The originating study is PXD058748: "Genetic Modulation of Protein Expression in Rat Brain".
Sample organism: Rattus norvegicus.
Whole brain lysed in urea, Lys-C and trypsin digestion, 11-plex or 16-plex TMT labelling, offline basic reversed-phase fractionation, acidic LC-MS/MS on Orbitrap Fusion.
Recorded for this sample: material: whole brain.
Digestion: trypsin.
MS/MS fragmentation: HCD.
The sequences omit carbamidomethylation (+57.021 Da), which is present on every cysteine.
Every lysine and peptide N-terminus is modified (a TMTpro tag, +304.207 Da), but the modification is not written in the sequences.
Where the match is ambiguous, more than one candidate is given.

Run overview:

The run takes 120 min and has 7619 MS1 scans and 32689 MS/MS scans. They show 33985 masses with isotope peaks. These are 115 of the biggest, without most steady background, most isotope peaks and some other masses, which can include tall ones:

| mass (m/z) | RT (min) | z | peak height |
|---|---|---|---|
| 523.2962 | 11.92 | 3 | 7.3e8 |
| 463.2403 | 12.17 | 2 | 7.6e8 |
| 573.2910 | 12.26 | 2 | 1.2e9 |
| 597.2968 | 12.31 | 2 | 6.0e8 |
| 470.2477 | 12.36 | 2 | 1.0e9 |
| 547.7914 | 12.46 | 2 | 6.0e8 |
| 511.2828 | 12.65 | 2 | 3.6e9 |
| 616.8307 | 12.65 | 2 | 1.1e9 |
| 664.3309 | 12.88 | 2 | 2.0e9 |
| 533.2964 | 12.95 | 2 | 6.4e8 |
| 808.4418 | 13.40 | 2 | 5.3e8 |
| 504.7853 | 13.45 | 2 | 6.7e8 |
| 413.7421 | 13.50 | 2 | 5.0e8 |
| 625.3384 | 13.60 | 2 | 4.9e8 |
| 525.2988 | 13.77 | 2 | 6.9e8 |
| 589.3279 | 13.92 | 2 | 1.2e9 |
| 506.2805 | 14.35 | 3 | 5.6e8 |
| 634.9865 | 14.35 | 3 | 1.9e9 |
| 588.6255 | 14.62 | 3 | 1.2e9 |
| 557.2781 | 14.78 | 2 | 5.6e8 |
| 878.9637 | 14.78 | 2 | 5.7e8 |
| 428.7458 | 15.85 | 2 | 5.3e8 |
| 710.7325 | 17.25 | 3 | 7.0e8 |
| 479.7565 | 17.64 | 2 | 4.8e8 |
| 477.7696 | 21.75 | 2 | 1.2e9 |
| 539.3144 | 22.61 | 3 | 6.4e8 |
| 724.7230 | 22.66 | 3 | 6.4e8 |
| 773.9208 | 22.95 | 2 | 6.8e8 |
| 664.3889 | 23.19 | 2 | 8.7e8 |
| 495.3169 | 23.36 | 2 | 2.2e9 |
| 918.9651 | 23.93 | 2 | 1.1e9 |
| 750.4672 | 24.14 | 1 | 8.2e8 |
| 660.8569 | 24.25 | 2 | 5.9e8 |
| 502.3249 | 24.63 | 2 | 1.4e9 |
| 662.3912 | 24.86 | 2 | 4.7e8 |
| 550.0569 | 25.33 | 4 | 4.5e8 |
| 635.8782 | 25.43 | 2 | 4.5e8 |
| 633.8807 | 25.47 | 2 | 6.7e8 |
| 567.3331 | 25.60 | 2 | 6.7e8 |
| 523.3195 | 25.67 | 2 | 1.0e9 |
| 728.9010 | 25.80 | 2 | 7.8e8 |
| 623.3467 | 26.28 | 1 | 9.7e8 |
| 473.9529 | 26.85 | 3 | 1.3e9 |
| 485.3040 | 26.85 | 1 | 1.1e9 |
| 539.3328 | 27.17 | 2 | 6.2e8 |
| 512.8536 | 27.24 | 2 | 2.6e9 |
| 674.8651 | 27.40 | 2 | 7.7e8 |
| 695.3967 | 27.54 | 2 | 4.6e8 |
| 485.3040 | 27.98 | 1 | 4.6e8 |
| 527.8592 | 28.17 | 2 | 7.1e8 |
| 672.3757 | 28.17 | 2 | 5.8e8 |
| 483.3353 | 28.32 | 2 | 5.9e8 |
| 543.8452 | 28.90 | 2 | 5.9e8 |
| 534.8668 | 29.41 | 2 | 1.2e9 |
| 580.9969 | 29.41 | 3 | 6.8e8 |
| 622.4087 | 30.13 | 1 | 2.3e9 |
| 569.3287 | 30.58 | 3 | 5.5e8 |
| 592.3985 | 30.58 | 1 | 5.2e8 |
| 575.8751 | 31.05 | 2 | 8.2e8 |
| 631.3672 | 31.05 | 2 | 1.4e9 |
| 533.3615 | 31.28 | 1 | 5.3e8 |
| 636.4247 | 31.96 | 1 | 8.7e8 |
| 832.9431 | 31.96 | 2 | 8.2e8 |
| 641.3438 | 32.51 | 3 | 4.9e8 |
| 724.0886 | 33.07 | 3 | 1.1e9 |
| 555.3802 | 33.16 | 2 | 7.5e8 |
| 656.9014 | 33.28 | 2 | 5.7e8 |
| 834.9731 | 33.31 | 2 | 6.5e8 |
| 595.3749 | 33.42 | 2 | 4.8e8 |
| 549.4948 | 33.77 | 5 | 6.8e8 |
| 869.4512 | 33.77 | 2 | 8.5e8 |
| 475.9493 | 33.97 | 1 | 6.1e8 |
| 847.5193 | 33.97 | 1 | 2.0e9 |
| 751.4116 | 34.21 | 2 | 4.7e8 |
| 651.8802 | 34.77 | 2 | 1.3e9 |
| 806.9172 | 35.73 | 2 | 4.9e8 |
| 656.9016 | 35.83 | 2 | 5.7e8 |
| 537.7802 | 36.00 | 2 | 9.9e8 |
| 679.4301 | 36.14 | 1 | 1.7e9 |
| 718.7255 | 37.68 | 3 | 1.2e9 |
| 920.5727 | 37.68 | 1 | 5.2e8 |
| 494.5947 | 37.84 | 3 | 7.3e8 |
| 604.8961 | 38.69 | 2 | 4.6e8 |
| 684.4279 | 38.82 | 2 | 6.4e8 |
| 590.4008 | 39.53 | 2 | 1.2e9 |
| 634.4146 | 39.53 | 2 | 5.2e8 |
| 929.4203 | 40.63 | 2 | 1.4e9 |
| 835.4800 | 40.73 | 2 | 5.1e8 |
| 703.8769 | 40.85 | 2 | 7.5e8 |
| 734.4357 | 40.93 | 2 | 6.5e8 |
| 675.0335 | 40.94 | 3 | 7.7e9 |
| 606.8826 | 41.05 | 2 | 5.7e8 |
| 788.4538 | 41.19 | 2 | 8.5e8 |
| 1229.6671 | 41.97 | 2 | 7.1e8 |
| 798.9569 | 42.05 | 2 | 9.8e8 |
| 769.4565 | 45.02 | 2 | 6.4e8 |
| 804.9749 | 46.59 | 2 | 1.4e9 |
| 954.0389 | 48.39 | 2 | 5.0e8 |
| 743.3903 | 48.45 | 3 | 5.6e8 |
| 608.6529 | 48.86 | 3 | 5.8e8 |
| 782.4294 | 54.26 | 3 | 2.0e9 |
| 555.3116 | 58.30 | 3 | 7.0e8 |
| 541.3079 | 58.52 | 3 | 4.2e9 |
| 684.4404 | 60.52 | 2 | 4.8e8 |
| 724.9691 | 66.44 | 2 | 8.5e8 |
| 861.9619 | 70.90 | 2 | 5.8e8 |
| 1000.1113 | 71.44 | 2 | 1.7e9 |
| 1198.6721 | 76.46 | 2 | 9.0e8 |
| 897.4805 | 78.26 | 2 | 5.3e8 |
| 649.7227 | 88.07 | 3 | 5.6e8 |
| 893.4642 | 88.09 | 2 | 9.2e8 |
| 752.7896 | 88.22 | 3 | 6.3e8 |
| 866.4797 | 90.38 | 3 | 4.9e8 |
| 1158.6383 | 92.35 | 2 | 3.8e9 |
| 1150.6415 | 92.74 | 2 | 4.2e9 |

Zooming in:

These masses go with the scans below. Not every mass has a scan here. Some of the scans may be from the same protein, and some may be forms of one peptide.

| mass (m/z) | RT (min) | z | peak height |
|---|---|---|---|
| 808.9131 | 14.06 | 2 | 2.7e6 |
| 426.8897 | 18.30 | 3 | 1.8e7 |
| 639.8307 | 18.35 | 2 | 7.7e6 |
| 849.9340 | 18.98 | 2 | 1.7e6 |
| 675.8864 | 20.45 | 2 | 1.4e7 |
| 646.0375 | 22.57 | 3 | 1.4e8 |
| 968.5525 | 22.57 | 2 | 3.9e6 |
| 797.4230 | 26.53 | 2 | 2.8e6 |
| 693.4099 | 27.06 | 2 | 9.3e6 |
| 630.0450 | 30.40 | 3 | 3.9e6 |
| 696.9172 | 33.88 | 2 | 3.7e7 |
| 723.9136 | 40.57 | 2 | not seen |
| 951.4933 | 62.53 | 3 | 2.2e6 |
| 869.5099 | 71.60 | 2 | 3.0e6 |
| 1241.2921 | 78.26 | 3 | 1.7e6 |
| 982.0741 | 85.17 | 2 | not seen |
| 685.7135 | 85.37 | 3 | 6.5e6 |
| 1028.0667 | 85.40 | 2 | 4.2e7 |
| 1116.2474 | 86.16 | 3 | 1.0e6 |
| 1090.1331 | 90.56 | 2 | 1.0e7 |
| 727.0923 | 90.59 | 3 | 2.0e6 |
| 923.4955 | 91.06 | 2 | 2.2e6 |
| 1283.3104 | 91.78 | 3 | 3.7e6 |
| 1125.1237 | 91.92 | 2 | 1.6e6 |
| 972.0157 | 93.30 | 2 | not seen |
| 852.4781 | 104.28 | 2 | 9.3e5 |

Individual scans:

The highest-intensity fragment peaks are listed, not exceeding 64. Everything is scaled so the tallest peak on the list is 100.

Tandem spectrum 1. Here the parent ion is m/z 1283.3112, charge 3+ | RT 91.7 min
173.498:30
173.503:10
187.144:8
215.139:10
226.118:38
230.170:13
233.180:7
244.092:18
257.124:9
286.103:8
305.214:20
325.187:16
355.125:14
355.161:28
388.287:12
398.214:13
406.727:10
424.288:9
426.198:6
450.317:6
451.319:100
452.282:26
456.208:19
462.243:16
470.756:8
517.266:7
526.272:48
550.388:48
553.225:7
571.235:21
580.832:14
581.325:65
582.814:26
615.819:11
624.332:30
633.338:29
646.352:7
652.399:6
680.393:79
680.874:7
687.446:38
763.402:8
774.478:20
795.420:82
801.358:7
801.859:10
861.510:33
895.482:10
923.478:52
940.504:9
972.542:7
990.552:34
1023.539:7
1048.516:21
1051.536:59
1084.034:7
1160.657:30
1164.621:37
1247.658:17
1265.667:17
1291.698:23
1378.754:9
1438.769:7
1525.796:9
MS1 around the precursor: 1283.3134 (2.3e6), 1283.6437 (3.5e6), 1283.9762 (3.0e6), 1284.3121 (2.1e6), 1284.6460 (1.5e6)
Top hit: FEVDQQLTLSSEAPQETDSFMGIESSHVK
Assignment confidence: 0.99
Peak identities: LT-CO internal 187.144, LT internal 215.139, PQ internal 226.118, DQ internal 244.092, QQ internal 257.124, intact tag 305.214, PQE internal 355.161, a1 424.288, EAPQ internal 426.198, y1 451.319, b1 452.282, PQET internal 456.208, y2 550.388, PQETD internal 571.235, y8²⁺ 580.832, b2 581.325, y9²⁺ 646.352, a3 652.399, b3 680.393, y3 687.446, y11²⁺ 763.402, y4 774.478, b4 795.420, y5 861.510, a5 895.482, b5 923.478, y6-H2O 972.542, y6 990.552, a6 1023.539, y16²⁺ 1048.516, b6 1051.536, y17²⁺ 1084.034, y8 1160.657, b7 1164.621, b8-H2O 1247.658, b8 1265.667, y9 1291.698, b9 1378.754, y10 1438.769, y11 1525.796

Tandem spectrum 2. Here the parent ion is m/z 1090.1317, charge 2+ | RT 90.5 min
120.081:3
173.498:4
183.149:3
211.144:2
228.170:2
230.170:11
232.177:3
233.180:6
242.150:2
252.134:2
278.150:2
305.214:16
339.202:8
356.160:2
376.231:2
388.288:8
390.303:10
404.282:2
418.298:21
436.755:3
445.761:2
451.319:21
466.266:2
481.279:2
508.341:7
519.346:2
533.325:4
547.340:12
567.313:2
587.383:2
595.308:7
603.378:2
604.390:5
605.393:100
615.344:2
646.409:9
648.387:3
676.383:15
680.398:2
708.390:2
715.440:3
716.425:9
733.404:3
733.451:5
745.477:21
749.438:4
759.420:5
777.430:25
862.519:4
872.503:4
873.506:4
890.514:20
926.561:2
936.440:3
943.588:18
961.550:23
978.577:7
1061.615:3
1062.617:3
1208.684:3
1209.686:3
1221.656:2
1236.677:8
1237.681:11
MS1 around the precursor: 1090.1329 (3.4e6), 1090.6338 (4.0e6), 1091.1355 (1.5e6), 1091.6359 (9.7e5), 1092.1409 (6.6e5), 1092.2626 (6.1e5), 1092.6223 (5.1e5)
Top hit: LEETLAQFPLQPGK
Assignment confidence: 0.99
Peak identities: imm. F 120.081, PL-CO internal 183.149, PL internal 211.144, LQ internal 242.150, intact tag 305.214, PLQ internal 339.202, a1 390.303, b1 418.298, y1 451.319, y2 508.341, a2 519.346, b2 547.340, y3-H2O 587.383, y3 605.393, a3 648.387, b3 676.383, y4-H2O 715.440, y4-NH3 716.425, y4 733.451, a4 749.438, b4-H2O 759.420, b4 777.430, a5 862.519, b5-H2O 872.503, b5-H2O+i 873.506, b5 890.514, y6-NH3 926.561, y6 943.588, b6 961.550, a8 1208.684, a8+i 1209.686, b8 1236.677, b8+i 1237.681

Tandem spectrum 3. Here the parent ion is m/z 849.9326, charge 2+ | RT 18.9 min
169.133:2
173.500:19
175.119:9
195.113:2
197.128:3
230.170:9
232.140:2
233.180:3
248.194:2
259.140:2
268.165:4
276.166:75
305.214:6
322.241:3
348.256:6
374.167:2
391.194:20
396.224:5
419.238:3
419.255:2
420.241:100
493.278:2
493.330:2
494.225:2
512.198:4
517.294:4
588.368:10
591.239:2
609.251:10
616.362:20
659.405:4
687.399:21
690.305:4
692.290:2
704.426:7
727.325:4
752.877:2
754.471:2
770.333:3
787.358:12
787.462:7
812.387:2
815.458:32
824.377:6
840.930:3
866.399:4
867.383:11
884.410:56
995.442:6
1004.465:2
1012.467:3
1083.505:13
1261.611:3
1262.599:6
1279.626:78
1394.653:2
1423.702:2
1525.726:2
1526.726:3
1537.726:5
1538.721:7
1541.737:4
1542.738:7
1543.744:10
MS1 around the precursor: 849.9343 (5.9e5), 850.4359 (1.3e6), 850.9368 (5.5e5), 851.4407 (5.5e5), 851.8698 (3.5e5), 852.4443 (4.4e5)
Top hit: DPVAQPPPSDDTR
Assignment confidence: 0.99
Peak identities: PV-CO internal 169.133, y1 175.119, PP internal 195.113, PV internal 197.128, y2-NH3 259.140, PVA internal 268.165, y2 276.166, intact tag 305.214, y3-NH3 374.167, y3 391.194, PVAQ internal 396.224, b1 420.241, PVAQP internal 493.278, PPPSD internal 494.225, PPSDD internal 512.198, b2 517.294, a3 588.368, PPPSDD internal 609.251, b3 616.362, a4 659.405, b4 687.399, y6 690.305, y7-NH3 770.333, y7 787.358, a5 787.462, b5 815.458, prec-H2O²⁺ 840.930, y8-H2O 866.399, y8-NH3 867.383, y8 884.410, y9-NH3 995.442, y9 1012.467, y10 1083.505, y12-H2O 1261.611, y12-NH3 1262.599, y12 1279.626, b11 1423.702

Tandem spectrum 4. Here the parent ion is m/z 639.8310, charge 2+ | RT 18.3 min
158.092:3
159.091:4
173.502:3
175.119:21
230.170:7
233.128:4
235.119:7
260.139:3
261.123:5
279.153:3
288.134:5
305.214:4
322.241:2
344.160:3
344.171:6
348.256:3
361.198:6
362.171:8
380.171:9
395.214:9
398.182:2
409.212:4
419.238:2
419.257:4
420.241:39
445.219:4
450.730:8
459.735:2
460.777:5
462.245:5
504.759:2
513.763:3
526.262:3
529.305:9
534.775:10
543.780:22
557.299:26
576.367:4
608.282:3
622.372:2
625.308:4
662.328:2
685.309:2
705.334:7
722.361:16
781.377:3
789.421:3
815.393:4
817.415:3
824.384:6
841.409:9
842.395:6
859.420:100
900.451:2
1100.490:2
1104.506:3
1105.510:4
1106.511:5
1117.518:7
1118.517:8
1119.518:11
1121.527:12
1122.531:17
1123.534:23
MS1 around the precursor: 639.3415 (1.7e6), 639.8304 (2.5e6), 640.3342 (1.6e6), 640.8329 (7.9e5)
Top hit: DHPYTWR
Assignment confidence: 0.99
Peak identities: y1-NH3 158.092, imm. W 159.091, y1 175.119, PY-CO internal 233.128, HP internal 235.119, TW-CO internal 260.139, PY internal 261.123, TW internal 288.134, intact tag 305.214, PYT-H2O internal 344.160, y2-NH3 344.171, y2 361.198, PYT internal 362.171, HPY internal 398.182, b4²⁺ 409.212, b1 420.241, y3-NH3 445.219, b5-H2O²⁺ 450.730, b5²⁺ 459.735, y3 462.245, a2 529.305, b2 557.299, y4-NH3 608.282, y4 625.308, y5-NH3 705.334, y5 722.361, a4 789.421, b4 817.415, y6-H2O 841.409, y6-NH3 842.395, y6 859.420, b5-H2O 900.451

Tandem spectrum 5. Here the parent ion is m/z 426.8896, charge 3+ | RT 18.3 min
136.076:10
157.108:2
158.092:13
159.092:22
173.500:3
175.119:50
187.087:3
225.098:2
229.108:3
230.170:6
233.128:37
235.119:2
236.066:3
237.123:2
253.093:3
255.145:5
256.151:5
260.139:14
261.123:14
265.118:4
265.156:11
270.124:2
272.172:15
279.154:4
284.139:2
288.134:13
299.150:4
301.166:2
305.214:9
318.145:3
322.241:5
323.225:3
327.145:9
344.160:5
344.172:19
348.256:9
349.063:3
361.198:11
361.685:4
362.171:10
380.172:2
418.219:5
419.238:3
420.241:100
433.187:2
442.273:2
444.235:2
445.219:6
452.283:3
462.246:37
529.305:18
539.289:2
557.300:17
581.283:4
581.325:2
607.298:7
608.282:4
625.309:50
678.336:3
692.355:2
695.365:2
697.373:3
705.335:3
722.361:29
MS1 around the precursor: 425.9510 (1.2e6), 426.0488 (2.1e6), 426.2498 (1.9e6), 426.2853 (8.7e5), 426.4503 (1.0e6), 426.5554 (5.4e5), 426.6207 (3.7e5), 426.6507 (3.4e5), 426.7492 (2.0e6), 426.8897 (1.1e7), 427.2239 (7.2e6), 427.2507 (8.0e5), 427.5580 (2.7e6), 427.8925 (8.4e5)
Same neutral mass as scan 4, at another charge and at about the same time. Shared peaks include that scan's b1, b2, y1, y2, y3, y4 and y5.
Top hit: DHPYTWR
Assignment confidence: 0.99
Peak identities: imm. Y 136.076, y1-H2O 157.108, y1-NH3 158.092, imm. W 159.092, y1 175.119, PY-CO internal 233.128, HP internal 235.119, YT-CO internal 237.123, TW-CO internal 260.139, PY internal 261.123, YT internal 265.118, TW-H2O internal 270.124, b2²⁺ 279.154, TW internal 288.134, intact tag 305.214, PYT-H2O internal 344.160, y2-NH3 344.172, y2 361.198, y5²⁺ 361.685, PYT internal 362.171, b1 420.241, y3-H2O 444.235, y3-NH3 445.219, y3 462.246, a2 529.305, b2-H2O 539.289, b2 557.300, y4-H2O 607.298, y4-NH3 608.282, y4 625.309, y5-NH3 705.335, y5 722.361

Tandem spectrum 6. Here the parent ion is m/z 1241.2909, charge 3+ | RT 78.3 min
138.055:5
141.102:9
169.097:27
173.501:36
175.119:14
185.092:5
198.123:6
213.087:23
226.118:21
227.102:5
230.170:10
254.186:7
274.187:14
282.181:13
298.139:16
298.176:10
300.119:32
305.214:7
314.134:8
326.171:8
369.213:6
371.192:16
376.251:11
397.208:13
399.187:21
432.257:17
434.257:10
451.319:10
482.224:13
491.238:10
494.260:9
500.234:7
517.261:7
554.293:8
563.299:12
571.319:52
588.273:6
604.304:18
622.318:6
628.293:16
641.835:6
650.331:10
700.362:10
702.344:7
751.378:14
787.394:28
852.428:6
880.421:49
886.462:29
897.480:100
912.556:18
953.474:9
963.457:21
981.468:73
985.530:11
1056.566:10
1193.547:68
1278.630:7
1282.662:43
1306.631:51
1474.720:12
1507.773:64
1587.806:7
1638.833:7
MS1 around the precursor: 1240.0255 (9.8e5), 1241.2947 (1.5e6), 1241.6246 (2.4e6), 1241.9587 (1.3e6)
Top hit: EESTETPDIPAIPSDVTQPQPEAVVSEPAEVR
Assignment confidence: 0.99
Peak identities: PA-CO internal 141.102, PA internal 169.097, y1 175.119, PS internal 185.092, QP-CO internal 198.123, PD internal 213.087, QP internal 226.118, PE internal 227.102, y2 274.187, IPA internal 282.181, PEA internal 298.139, IPS internal 298.176, PSD internal 300.119, intact tag 305.214, TPD internal 314.134, PDI internal 326.171, AIPS internal 369.213, DIPA internal 397.208, PSDV internal 399.187, b1 434.257, PDIPA internal 494.260, PSDVT internal 500.234, y5-NH3 554.293, b2 563.299, y5 571.319, PQPEAV internal 622.318, PSDVTQ internal 628.293, y12²⁺ 641.835, b3 650.331, y6 700.362, b4 751.378, y7 787.394, a5 852.428, b5 880.421, y8 886.462, a6 953.474, b6-H2O 963.457, b6 981.468, y9 985.530, y10 1056.566, b8 1193.547, a9 1278.630, y12 1282.662, b9 1306.631, b11 1474.720, y14 1507.773, b12 1587.806

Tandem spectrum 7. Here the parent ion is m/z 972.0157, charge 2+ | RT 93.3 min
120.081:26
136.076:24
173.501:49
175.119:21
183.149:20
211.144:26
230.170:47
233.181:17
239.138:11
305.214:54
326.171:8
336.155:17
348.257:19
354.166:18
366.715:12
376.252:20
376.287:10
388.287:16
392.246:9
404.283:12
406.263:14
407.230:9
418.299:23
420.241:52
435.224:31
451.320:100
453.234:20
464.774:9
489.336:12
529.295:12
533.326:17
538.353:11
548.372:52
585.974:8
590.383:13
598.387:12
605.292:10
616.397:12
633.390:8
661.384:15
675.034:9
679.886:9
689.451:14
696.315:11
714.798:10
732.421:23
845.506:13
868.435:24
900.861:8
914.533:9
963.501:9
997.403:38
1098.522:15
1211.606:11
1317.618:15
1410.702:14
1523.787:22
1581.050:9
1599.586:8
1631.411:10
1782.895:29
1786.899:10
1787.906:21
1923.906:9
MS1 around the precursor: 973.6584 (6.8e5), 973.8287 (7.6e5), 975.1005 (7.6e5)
Top hit: DLQALTEAMYTNLR
Assignment confidence: 0.99
Peak identities: imm. Y 136.076, y1 175.119, intact tag 305.214, a1 392.246, b1 420.241, b2 533.326, a3 633.390, b3 661.384, b4 732.421, b5 845.506, y7 868.435, prec-NH3²⁺ 963.501, y9 1098.522, y10 1211.606, y12 1410.702, y13 1523.787

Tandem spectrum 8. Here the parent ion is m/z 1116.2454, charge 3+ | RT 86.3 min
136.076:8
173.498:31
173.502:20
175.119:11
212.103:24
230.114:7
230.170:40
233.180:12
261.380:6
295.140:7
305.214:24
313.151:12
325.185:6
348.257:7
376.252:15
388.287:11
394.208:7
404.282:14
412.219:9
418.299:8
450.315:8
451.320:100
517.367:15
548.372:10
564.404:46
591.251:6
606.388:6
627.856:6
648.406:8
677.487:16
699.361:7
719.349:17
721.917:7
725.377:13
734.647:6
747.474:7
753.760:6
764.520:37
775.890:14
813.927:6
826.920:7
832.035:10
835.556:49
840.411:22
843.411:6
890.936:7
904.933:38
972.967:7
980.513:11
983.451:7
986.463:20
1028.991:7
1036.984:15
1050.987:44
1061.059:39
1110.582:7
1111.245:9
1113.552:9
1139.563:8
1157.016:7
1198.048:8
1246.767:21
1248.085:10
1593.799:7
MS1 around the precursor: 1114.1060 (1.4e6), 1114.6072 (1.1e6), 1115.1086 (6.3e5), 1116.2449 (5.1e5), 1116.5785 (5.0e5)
Top hit: AAYDREESPNLEEYEPNTVASLLK
Assignment confidence: 0.99
Peak identities: imm. Y 136.076, PN internal 212.103, PNT-H2O internal 295.140, intact tag 305.214, PNT internal 313.151, PNL internal 325.185, a1 348.257, b1 376.252, SPNL internal 412.219, y1 451.320, y2 564.404, y3 677.487, b10²⁺ 719.349, b4 725.377, y4 764.520, b11²⁺ 775.890, y5 835.556, b12²⁺ 840.411, b13²⁺ 904.933, b14²⁺ 986.463, b15²⁺ 1050.987, b7 1139.563, b18-H2O²⁺ 1198.048, y9 1246.767, b19-NH3²⁺ 1248.085

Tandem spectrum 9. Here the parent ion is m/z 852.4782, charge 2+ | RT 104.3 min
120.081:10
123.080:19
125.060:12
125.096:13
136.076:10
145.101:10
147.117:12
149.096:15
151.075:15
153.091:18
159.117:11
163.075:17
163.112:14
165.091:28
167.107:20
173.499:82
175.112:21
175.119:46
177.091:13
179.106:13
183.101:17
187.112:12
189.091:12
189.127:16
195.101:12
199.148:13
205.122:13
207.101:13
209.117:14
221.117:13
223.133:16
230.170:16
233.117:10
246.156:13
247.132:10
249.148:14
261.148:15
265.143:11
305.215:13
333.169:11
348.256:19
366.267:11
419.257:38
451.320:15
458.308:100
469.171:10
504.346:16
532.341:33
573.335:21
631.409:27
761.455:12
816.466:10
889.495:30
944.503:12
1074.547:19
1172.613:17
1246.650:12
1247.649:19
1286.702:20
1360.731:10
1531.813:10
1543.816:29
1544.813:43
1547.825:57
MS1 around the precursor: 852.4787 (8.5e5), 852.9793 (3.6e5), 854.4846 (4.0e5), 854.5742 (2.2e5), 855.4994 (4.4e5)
Top hit: NIVEEIEDLVAR
Assignment confidence: 0.99
Peak identities: y1 175.119, y2 246.156, intact tag 305.215, b1 419.257, y4 458.308, a2 504.346, b2 532.341, y5 573.335, b3 631.409, b5 889.495, y8 944.503, y10 1172.613, b8 1246.650

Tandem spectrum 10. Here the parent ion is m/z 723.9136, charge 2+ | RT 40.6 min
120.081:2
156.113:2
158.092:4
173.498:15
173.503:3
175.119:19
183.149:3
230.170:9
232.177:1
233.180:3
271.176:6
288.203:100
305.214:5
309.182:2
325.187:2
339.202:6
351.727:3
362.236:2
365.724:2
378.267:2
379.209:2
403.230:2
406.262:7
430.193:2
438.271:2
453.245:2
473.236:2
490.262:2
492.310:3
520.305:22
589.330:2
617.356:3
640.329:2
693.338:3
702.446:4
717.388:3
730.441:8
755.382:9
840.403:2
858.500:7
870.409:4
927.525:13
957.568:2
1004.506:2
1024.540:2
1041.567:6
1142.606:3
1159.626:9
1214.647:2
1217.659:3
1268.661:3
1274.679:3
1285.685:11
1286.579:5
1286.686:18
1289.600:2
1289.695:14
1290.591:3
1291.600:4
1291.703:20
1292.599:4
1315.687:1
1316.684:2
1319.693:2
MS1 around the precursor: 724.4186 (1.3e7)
Top hit: TNPIQVSDIR
Assignment confidence: 0.99
Peak identities: y1-NH3 158.092, y1 175.119, y2-NH3 271.176, y2 288.203, intact tag 305.214, NPI internal 325.187, PIQ internal 339.202, a1 378.267, y3 403.230, b1 406.262, QVSD internal 430.193, PIQV internal 438.271, NPIQ internal 453.245, y4-NH3 473.236, y4 490.262, a2 492.310, b2 520.305, y5 589.330, b3 617.356, PIQVSD internal 640.329, a4 702.446, y6 717.388, b4 730.441, b5 858.500, y8 927.525, b6 957.568, y9-NH3 1024.540, y9 1041.567, b8-NH3 1142.606, b8 1159.626

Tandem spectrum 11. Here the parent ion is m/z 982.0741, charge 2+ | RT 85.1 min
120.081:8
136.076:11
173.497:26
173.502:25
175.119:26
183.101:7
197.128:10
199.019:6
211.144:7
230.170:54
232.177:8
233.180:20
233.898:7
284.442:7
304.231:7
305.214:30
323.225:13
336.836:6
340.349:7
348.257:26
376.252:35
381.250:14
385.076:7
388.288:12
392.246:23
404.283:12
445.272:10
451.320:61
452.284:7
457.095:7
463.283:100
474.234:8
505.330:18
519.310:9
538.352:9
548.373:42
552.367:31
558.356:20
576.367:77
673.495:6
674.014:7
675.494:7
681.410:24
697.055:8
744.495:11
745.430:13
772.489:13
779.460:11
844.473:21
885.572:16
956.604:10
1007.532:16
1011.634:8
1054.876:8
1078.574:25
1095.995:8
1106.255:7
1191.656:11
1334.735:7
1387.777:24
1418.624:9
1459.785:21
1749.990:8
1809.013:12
Top hit: ASIPVIAYYETK
Assignment confidence: 0.99
Peak identities: imm. Y 136.076, PV internal 197.128, IP internal 211.144, intact tag 305.214, a1 348.257, b1 376.252, PVIA internal 381.250, b2-H2O 445.272, y1 451.320, b2 463.283, a3 548.373, y2 552.367, b3-H2O 558.356, b3 576.367, y3 681.410, a5 744.495, b5 772.489, y4 844.473, b6 885.572, b7 956.604, y5 1007.532, y6 1078.574, y7 1191.656, y9 1387.777

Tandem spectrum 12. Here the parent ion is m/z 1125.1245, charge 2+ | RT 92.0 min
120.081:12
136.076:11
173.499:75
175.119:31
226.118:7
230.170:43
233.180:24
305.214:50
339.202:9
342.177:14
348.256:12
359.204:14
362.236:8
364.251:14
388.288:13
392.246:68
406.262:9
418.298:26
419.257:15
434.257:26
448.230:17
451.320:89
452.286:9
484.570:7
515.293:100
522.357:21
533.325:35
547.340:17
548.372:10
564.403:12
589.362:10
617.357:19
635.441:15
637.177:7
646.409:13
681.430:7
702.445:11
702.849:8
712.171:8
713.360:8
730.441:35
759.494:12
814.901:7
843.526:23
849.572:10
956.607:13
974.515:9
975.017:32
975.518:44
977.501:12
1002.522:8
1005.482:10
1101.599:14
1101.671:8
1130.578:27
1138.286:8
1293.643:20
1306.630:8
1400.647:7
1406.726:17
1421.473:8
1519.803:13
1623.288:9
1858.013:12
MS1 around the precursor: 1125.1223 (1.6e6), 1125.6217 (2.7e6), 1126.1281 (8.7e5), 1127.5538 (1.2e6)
Top hit: SPQLLIYGATSLADGVPSR
Assignment confidence: 0.99
Peak identities: imm. Y 136.076, y1 175.119, intact tag 305.214, PQL internal 339.202, y3-NH3 342.177, y3 359.204, a1 364.251, b1 392.246, PQLL internal 452.286, y5 515.293, a3 589.362, b3 617.357, a4 702.445, b4 730.441, b5 843.526, b6 956.607, y10 1002.522, b7-H2O 1101.671, y12 1130.578, y13 1293.643, y14 1406.726, y15 1519.803, y18 1858.013

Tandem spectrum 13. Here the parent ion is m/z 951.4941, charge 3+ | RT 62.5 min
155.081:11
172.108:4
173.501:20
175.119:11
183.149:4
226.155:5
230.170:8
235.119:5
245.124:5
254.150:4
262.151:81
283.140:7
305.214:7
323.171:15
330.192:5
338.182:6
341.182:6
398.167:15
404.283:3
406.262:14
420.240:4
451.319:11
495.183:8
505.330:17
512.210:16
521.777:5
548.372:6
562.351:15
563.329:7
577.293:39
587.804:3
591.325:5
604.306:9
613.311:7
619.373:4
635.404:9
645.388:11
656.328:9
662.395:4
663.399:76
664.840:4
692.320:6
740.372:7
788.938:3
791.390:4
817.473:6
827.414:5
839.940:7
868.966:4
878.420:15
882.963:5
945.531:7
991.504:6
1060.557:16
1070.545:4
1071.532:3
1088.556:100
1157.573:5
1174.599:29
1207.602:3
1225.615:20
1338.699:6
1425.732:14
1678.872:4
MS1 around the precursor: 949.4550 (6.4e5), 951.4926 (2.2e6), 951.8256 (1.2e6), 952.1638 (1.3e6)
Top hit: TVGTPGQDNPGVSLHPLSVDSLDSR
Assignment confidence: 0.99
Peak identities: PG internal 155.081, y1 175.119, HP internal 235.119, y2-NH3 245.124, PGV internal 254.150, y2 262.151, PGQ internal 283.140, intact tag 305.214, SLH internal 338.182, PGVS internal 341.182, PGQD internal 398.167, b1 406.262, b2 505.330, PGQDN internal 512.210, b3 562.351, y5 577.293, PGVSLH internal 591.325, y11-H2O²⁺ 604.306, y11²⁺ 613.311, a4 635.404, b4-H2O 645.388, b4 663.399, y6 692.320, y7 791.390, b6 817.473, y16²⁺ 839.940, y8 878.420, b15²⁺ 882.963, b7 945.531, y9 991.504, b8 1060.557, y10-H2O 1070.545, y10-NH3 1071.532, y10 1088.556, b9-NH3 1157.573, b9 1174.599, y11-H2O 1207.602, y11 1225.615, y12 1338.699, y13 1425.732, y16 1678.872

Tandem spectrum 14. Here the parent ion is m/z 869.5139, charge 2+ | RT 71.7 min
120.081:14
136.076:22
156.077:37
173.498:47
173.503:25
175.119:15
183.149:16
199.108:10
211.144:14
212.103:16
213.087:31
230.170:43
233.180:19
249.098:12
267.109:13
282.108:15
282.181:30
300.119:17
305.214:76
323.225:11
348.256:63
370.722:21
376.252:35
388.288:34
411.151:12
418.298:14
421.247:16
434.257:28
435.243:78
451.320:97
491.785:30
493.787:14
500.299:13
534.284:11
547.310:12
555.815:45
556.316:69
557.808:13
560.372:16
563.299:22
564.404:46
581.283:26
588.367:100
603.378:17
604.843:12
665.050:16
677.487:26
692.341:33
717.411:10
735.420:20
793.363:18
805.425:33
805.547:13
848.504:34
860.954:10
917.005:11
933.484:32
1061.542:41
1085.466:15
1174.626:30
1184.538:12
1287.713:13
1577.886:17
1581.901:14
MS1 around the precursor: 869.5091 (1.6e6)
Top hit: EEELQQILK
Assignment confidence: 0.99
Peak identities: intact tag 305.214, b1 434.257, y1 451.320, b2 563.299, y2 564.404, y7²⁺ 588.367, y3 677.487, b3 692.341, b4 805.425, y4 805.547, b5 933.484, b6 1061.542, b7 1174.626, b8 1287.713

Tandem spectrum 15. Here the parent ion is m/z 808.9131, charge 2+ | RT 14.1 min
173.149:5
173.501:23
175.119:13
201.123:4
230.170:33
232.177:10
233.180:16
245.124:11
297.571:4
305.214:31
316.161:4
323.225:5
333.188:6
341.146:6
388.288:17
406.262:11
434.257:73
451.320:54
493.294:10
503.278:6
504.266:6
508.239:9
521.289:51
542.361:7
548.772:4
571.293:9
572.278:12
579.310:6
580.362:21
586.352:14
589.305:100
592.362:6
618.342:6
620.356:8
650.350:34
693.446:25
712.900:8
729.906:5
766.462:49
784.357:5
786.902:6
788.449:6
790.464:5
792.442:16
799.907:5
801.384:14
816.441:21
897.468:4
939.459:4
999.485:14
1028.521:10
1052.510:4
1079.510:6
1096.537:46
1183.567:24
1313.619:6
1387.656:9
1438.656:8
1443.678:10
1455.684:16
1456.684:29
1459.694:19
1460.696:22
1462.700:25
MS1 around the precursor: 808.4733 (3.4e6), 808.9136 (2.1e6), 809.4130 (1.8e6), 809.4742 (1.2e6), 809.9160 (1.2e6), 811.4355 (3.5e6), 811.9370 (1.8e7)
Top hit: ESPPTPDQGAASR
Assignment confidence: 0.99
Peak identities: y1 175.119, y2-NH3 245.124, intact tag 305.214, y3-NH3 316.161, y3 333.188, PDQ internal 341.146, a1 406.262, b1 434.257, a2 493.294, b2-H2O 503.278, PPTPD internal 508.239, b2 521.289, y11²⁺ 548.772, y6-H2O 571.293, y6-NH3 572.278, y6 589.305, b3 618.342, y8-NH3 784.357, a5 788.449, prec-H2O²⁺ 799.907, y8 801.384, b5 816.441, y10 999.485, b7 1028.521, y11-NH3 1079.510, y11 1096.537, y12 1183.567

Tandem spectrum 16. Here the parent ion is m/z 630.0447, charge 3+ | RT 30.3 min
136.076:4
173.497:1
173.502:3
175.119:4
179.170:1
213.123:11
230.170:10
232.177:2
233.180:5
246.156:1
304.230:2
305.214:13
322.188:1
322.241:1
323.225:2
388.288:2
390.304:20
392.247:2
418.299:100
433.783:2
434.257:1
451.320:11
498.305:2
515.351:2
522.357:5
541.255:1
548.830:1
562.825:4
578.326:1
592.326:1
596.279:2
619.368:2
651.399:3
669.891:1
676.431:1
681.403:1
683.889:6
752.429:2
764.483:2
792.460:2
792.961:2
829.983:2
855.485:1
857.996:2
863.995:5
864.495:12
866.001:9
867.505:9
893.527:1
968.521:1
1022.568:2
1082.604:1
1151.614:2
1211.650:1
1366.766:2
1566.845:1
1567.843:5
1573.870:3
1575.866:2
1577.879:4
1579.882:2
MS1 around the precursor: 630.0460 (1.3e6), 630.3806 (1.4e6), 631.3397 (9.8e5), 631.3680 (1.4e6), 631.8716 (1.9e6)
Top hit: KEEELEAK
Assignment confidence: 0.90
Peak identities: intact tag 305.214, b2²⁺ 433.783, y1 451.320, b3²⁺ 498.305, y2 522.357, b4²⁺ 562.825, b5²⁺ 619.368, y3 651.399, b6²⁺ 683.889, y4 764.483, y5 893.527, y6 1022.568, y7 1151.614, b6 1366.766

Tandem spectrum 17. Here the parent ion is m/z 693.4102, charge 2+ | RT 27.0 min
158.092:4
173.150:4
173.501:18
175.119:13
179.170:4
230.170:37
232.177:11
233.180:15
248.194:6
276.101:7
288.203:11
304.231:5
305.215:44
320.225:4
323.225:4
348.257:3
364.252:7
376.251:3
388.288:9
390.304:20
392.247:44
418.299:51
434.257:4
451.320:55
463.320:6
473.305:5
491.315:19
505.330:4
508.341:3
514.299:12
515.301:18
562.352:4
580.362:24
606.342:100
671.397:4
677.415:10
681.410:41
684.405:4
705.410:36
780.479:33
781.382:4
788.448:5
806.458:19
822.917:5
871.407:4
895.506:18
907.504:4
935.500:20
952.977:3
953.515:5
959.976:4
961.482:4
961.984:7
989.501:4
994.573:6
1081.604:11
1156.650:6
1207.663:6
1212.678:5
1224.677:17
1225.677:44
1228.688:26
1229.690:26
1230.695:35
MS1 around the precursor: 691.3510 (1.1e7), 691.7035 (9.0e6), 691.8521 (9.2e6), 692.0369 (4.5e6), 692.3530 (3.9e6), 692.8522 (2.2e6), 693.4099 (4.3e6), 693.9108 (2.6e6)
Top hit: SVDVTEK
Assignment confidence: 0.90
Peak identities: intact tag 305.215, a1 364.252, b1 392.247, y1 451.320, a2 463.320, b2-H2O 473.305, b2 491.315, y2-H2O 562.352, y2 580.362, b3 606.342, a4 677.415, y3 681.410, prec-H2O²⁺ 684.405, b4 705.410, y4 780.479, b5-H2O 788.448, b5 806.458, y5 895.506, a6 907.504, b6 935.500, y6 994.573

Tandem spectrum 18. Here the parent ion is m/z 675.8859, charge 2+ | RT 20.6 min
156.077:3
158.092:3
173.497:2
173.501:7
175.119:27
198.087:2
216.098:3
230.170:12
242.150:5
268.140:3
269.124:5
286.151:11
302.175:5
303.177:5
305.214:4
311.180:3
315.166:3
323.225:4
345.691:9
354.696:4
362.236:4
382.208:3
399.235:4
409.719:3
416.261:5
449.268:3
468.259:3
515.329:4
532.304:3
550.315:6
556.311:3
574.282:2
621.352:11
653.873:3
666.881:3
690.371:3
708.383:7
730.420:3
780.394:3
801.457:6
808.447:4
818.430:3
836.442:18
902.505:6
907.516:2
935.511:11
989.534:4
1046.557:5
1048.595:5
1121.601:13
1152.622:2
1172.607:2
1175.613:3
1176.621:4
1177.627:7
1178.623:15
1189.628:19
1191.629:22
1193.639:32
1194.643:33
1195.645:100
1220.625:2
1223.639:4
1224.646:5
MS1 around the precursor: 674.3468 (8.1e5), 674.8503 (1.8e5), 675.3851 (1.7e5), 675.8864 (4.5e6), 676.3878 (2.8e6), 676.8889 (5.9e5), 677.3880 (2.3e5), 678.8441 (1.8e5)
Top hit: GSTASQVLQR
Assignment confidence: 0.99
Peak identities: y1-NH3 158.092, y1 175.119, y2-NH3 286.151, y2 303.177, intact tag 305.214, SQV internal 315.166, b1 362.236, y3-NH3 399.235, y3 416.261, b2 449.268, y4 515.329, b3-H2O 532.304, b3 550.315, b4 621.352, prec-H2O²⁺ 666.881, b5-H2O 690.371, b5 708.383, y6 730.420, y7 801.457, a6 808.447, b6-H2O 818.430, b6 836.442, y8 902.505, a7 907.516, b7 935.511, y9 989.534, b8 1048.595

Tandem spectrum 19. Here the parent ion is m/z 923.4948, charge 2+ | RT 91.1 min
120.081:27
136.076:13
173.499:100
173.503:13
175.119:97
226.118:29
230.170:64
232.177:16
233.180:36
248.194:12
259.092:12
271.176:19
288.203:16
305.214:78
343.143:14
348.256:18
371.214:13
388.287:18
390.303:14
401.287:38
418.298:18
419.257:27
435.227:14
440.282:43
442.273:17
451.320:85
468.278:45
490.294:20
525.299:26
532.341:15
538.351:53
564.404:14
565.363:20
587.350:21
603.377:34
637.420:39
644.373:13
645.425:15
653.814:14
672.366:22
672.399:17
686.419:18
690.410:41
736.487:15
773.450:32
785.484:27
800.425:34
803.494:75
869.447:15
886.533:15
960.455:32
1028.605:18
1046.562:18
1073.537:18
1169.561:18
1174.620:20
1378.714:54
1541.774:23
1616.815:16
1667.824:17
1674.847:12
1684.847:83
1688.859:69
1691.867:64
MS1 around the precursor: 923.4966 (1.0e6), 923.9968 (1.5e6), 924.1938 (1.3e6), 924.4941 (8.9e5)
Top hit: YGFQCISVGELLR
Assignment confidence: 0.99
Peak identities: imm. F 120.081, imm. Y 136.076, y1 175.119, y2-NH3 271.176, y2 288.203, intact tag 305.214, y3 401.287, a1 440.282, b1 468.278, b2 525.299, y5 587.350, a3 644.373, b3 672.366, y6 686.419, y7 773.450, b4 800.425, y8 886.533, b5 960.455, y9 1046.562, b6 1073.537, y10 1174.620, y12 1378.714, b11-NH3 1541.774

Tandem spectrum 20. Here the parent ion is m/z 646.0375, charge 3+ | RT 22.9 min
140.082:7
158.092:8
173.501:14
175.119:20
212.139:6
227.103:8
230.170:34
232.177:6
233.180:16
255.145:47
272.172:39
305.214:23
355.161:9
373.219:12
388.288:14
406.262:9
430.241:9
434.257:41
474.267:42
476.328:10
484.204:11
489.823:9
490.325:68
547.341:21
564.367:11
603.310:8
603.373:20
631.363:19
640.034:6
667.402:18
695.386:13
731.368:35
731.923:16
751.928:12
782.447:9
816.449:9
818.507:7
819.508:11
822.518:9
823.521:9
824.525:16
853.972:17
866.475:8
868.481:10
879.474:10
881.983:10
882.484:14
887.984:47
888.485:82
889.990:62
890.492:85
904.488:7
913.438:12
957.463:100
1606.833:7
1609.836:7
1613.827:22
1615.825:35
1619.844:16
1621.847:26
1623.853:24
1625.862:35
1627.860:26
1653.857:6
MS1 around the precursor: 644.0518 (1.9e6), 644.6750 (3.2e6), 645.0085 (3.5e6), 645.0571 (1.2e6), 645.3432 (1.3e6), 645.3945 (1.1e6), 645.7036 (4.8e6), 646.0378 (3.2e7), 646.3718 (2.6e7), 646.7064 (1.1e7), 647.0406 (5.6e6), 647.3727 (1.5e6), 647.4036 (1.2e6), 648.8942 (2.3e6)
Top hit: ELKPEQETTPR
Assignment confidence: 0.99
Peak identities: y1-NH3 158.092, y1 175.119, y2-NH3 255.145, y2 272.172, intact tag 305.214, PEQ internal 355.161, y3 373.219, a1 406.262, b1 434.257, y4 474.267, PEQE internal 484.204, b3²⁺ 490.325, b2 547.341, y5 603.310, b5²⁺ 603.373, prec-H2O³⁺ 640.034, b6²⁺ 667.402, y9²⁺ 695.386, y6 731.368, b7²⁺ 731.923, y10²⁺ 751.928, b8²⁺ 782.447, y8 957.463

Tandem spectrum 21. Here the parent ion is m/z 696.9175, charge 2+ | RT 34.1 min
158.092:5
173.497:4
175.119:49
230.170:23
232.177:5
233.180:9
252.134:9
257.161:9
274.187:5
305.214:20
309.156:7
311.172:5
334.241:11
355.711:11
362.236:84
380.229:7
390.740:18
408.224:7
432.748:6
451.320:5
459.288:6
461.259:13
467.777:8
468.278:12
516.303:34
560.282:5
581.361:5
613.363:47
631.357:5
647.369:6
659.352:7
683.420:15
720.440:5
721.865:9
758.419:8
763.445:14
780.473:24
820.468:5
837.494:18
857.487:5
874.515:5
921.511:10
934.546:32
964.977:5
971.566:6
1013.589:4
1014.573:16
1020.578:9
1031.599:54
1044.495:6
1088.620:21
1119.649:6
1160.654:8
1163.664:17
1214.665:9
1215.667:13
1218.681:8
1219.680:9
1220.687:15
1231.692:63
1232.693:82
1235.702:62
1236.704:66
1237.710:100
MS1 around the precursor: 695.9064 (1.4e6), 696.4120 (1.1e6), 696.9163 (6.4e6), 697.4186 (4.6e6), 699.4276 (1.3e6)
Top hit: GPPGPPGGVVVR
Assignment confidence: 0.99
Peak identities: y1-NH3 158.092, y1 175.119, PPG internal 252.134, y2-NH3 257.161, y2 274.187, intact tag 305.214, GPPG internal 309.156, PGGV internal 311.172, a1 334.241, b1 362.236, y8²⁺ 390.740, PPGGV internal 408.224, b2 459.288, y10²⁺ 467.777, y11²⁺ 516.303, b4 613.363, y7 683.420, y8-NH3 763.445, y8 780.473, y9-NH3 820.468, y9 837.494, b8 921.511, y10 934.546, y11-NH3 1014.573, b9 1020.578, y11 1031.599, b10 1119.649

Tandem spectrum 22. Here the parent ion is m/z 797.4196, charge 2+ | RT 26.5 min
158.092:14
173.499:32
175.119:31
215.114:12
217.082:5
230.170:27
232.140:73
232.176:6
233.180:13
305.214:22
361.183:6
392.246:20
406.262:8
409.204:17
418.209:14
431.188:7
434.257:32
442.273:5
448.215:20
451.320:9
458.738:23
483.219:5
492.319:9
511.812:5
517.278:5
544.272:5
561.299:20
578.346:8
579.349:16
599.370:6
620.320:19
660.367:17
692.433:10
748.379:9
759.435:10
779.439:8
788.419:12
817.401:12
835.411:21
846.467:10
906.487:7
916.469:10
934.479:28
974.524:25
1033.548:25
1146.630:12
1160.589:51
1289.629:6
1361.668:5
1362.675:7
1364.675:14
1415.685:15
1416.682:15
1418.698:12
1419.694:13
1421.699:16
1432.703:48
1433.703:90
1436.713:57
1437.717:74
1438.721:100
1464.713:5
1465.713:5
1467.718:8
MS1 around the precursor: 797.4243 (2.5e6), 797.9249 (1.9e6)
Top hit: EGEQSVVLSEGR
Assignment confidence: 0.99
Peak identities: y1-NH3 158.092, y1 175.119, y2-NH3 215.114, y2 232.140, intact tag 305.214, y3 361.183, a1 406.262, y4-NH3 431.188, b1 434.257, y4 448.215, y5-NH3 544.272, y5 561.299, b3 620.320, y6 660.367, b4 748.379, y7 759.435, prec-H2O²⁺ 788.419, b5-H2O 817.401, b5 835.411, y8 846.467, a6 906.487, b6-H2O 916.469, b6 934.479, y9 974.524, b7 1033.548, b8 1146.630, y11 1160.589

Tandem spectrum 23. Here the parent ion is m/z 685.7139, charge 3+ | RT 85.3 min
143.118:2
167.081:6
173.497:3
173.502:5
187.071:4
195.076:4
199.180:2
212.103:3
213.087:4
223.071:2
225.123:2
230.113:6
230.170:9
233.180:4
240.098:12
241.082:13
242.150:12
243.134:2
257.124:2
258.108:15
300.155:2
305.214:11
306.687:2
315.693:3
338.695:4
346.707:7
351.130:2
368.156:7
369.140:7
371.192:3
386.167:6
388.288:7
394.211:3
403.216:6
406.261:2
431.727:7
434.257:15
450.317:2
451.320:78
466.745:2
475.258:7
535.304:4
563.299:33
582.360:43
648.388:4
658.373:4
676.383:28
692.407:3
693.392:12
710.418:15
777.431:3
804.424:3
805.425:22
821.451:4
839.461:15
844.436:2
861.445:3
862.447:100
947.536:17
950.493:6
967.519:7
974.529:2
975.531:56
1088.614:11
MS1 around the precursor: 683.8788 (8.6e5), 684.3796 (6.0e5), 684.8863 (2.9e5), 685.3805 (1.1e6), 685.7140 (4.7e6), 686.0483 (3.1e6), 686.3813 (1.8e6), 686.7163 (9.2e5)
Top hit: EELEGLIQEQMK
Assignment confidence: 0.99
Peak identities: EG internal 187.071, EL-H2O internal 225.123, QE-CO internal 230.113, QE-H2O internal 240.098, IQ internal 242.150, EL internal 243.134, QE internal 258.108, LEG internal 300.155, intact tag 305.214, QEQ-H2O internal 368.156, IQE internal 371.192, QEQ internal 386.167, a1 406.261, b1 434.257, y1 451.320, y5-H2O²⁺ 475.258, a2 535.304, b2 563.299, y2 582.360, a3 648.388, b3-H2O 658.373, b3 676.383, y3-H2O 692.407, y3-NH3 693.392, y3 710.418, a4 777.431, b4 805.425, y4-H2O 821.451, y4 839.461, b5-H2O 844.436, b5 862.447, a6 947.536, y5-NH3 950.493, y5 967.519, b6 975.531, b7 1088.614

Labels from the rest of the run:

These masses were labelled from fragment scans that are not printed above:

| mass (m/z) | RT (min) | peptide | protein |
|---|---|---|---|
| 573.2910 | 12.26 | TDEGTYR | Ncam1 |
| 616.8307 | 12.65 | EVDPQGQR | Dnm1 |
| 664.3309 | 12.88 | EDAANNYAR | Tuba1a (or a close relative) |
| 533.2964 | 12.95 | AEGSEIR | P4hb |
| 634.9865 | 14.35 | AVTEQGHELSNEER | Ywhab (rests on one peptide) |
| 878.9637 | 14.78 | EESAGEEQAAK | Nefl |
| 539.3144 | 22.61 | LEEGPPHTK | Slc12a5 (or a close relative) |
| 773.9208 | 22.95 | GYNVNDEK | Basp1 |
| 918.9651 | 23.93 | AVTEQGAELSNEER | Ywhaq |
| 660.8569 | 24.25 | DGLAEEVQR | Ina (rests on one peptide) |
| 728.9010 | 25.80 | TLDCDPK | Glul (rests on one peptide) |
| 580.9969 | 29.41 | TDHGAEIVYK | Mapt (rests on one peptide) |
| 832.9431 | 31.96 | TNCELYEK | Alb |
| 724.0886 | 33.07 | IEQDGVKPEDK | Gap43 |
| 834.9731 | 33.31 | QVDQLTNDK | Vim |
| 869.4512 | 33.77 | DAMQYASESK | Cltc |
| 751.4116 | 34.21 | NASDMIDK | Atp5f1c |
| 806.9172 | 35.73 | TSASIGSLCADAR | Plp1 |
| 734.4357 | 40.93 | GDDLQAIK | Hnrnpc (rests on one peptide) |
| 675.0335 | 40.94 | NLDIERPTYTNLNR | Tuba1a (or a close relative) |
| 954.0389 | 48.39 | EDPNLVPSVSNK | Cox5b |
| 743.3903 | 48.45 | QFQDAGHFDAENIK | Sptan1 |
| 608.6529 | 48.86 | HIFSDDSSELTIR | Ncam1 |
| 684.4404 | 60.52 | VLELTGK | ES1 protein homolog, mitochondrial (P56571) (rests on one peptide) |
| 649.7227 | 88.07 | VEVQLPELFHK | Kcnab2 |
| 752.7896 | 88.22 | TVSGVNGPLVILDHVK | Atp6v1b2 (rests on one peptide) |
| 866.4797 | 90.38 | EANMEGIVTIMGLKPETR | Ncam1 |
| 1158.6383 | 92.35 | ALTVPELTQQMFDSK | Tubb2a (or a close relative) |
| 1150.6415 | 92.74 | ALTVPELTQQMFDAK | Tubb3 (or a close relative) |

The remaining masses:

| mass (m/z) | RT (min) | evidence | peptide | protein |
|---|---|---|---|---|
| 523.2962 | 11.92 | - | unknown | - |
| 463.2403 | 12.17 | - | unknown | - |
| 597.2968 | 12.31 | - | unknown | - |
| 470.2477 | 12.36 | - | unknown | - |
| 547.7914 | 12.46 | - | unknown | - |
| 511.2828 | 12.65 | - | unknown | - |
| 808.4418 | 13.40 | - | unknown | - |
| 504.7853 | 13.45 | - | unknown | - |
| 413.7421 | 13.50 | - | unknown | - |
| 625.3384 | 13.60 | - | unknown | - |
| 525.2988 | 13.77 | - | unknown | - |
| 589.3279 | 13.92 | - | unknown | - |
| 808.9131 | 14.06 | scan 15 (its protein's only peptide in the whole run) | ESPPTPDQGAASR | Pak5 (rests on one peptide) |
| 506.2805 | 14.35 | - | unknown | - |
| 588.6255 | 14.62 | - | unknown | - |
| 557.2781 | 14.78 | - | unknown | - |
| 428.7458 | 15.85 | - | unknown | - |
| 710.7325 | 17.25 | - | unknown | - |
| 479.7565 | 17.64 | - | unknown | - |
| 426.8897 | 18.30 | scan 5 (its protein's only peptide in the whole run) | DHPYTWR | Ppme1 (rests on one peptide) |
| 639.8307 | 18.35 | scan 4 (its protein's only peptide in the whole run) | DHPYTWR | Ppme1 (rests on one peptide) |
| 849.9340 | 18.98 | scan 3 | DPVAQPPPSDDTR | Sart1 |
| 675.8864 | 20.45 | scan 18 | GSTASQVLQR | Slc25a3 |
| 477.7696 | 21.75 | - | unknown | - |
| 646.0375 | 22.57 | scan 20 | ELKPEQETTPR | Epb41l1 |
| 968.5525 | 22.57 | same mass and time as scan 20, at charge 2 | ELKPEQETTPR | Epb41l1 |
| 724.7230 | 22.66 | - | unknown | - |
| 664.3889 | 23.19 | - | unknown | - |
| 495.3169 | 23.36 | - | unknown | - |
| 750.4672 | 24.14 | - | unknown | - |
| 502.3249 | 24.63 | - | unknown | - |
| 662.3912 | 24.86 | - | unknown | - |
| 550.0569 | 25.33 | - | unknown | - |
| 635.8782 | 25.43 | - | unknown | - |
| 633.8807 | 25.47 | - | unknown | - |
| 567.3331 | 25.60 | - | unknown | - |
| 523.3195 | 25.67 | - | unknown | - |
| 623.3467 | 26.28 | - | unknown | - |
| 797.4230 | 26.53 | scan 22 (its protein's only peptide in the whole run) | EGEQSVVLSEGR | Gpatch8 (rests on one peptide) |
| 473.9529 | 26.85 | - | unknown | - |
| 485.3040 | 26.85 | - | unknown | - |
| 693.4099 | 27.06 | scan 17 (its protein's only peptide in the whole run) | SVDVTEK | Ttn (rests on one peptide) |
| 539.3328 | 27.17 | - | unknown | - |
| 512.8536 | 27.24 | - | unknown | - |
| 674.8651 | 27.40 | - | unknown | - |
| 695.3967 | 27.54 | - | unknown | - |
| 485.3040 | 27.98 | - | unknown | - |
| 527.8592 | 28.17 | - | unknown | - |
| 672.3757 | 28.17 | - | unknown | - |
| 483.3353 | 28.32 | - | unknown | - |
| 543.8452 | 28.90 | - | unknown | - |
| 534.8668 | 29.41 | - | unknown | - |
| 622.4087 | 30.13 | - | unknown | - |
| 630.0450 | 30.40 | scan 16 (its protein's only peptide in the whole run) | KEEELEAK | Fam107a (rests on one peptide) |
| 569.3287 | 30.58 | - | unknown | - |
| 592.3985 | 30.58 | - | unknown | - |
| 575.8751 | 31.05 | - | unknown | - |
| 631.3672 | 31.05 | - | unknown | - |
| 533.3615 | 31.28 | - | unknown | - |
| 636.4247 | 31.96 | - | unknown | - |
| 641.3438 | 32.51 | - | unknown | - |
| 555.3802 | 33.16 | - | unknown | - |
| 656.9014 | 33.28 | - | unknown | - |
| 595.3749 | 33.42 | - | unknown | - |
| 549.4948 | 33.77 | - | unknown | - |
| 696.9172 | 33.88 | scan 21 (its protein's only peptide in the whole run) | GPPGPPGGVVVR | Cntn2 (rests on one peptide) |
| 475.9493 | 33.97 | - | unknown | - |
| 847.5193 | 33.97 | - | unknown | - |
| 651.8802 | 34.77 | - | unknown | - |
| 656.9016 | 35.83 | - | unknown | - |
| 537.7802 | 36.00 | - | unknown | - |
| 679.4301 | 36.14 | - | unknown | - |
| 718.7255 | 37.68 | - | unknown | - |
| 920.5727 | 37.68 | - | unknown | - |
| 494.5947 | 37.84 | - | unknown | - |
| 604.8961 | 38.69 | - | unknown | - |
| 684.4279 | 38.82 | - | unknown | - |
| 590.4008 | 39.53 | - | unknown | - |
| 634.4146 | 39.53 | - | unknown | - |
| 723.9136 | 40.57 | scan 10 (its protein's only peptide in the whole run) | TNPIQVSDIR | Ptprj (rests on one peptide) |
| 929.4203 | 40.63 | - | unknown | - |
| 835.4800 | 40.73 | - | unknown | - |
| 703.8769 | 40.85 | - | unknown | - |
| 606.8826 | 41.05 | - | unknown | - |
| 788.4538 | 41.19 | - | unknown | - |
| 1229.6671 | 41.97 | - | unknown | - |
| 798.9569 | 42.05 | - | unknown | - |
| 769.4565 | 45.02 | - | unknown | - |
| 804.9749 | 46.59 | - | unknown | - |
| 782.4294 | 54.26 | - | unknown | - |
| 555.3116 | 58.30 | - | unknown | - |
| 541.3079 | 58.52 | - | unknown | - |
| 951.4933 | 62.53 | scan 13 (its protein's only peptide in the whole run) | TVGTPGQDNPGVSLHPLSVDSLDSR | Arhgef1 (rests on one peptide) |
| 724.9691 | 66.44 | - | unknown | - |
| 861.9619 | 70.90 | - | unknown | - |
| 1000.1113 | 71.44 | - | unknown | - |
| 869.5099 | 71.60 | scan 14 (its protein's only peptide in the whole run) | EEELQQILK | Mnat1 (rests on one peptide) |
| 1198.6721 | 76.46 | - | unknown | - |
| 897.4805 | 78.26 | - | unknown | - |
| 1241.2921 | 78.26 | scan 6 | EESTETPDIPAIPSDVTQPQPEAVVSEPAEVR | Map2 |
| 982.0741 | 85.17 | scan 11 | ASIPVIAYYETK | Ak5 |
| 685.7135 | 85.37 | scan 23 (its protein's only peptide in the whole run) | EELEGLIQEQMK | Add2 (rests on one peptide) |
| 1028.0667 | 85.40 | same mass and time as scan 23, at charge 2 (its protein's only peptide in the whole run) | EELEGLIQEQMK | Add2 (rests on one peptide) |
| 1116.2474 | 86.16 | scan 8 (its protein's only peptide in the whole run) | AAYDREESPNLEEYEPNTVASLLK | Ralbp1 (rests on one peptide) |
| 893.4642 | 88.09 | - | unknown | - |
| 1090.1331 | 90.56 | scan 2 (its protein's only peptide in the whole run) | LEETLAQFPLQPGK | Trappc9 (rests on one peptide) |
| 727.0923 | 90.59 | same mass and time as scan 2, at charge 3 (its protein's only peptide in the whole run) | LEETLAQFPLQPGK | Trappc9 (rests on one peptide) |
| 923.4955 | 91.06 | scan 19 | YGFQCISVGELLR | Ak5 |
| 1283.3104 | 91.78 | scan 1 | FEVDQQLTLSSEAPQETDSFMGIESSHVK | Map2 |
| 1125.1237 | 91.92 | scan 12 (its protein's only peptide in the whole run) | SPQLLIYGATSLADGVPSR | Ig-like domain-containing protein (A0A0G2JZW1) (rests on one peptide) |
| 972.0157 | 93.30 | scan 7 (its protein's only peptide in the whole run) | DLQALTEAMYTNLR | Ptgis (rests on one peptide) |
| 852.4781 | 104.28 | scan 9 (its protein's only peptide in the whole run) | NIVEEIEDLVAR | Rpn2 (rests on one peptide) |

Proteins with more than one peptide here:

- Scans 1 and 6: 2 peptides of Microtubule-associated protein 2 (Map2, P15146). These scans cover residues 1079-1107 and 1209-1240 of its 1861 residues.
- Scans 11 and 19: 2 peptides of Adenylate kinase 5 (Ak5, A0A8I6GL77). These scans cover residues 212-224 and 580-591 of its 618 residues.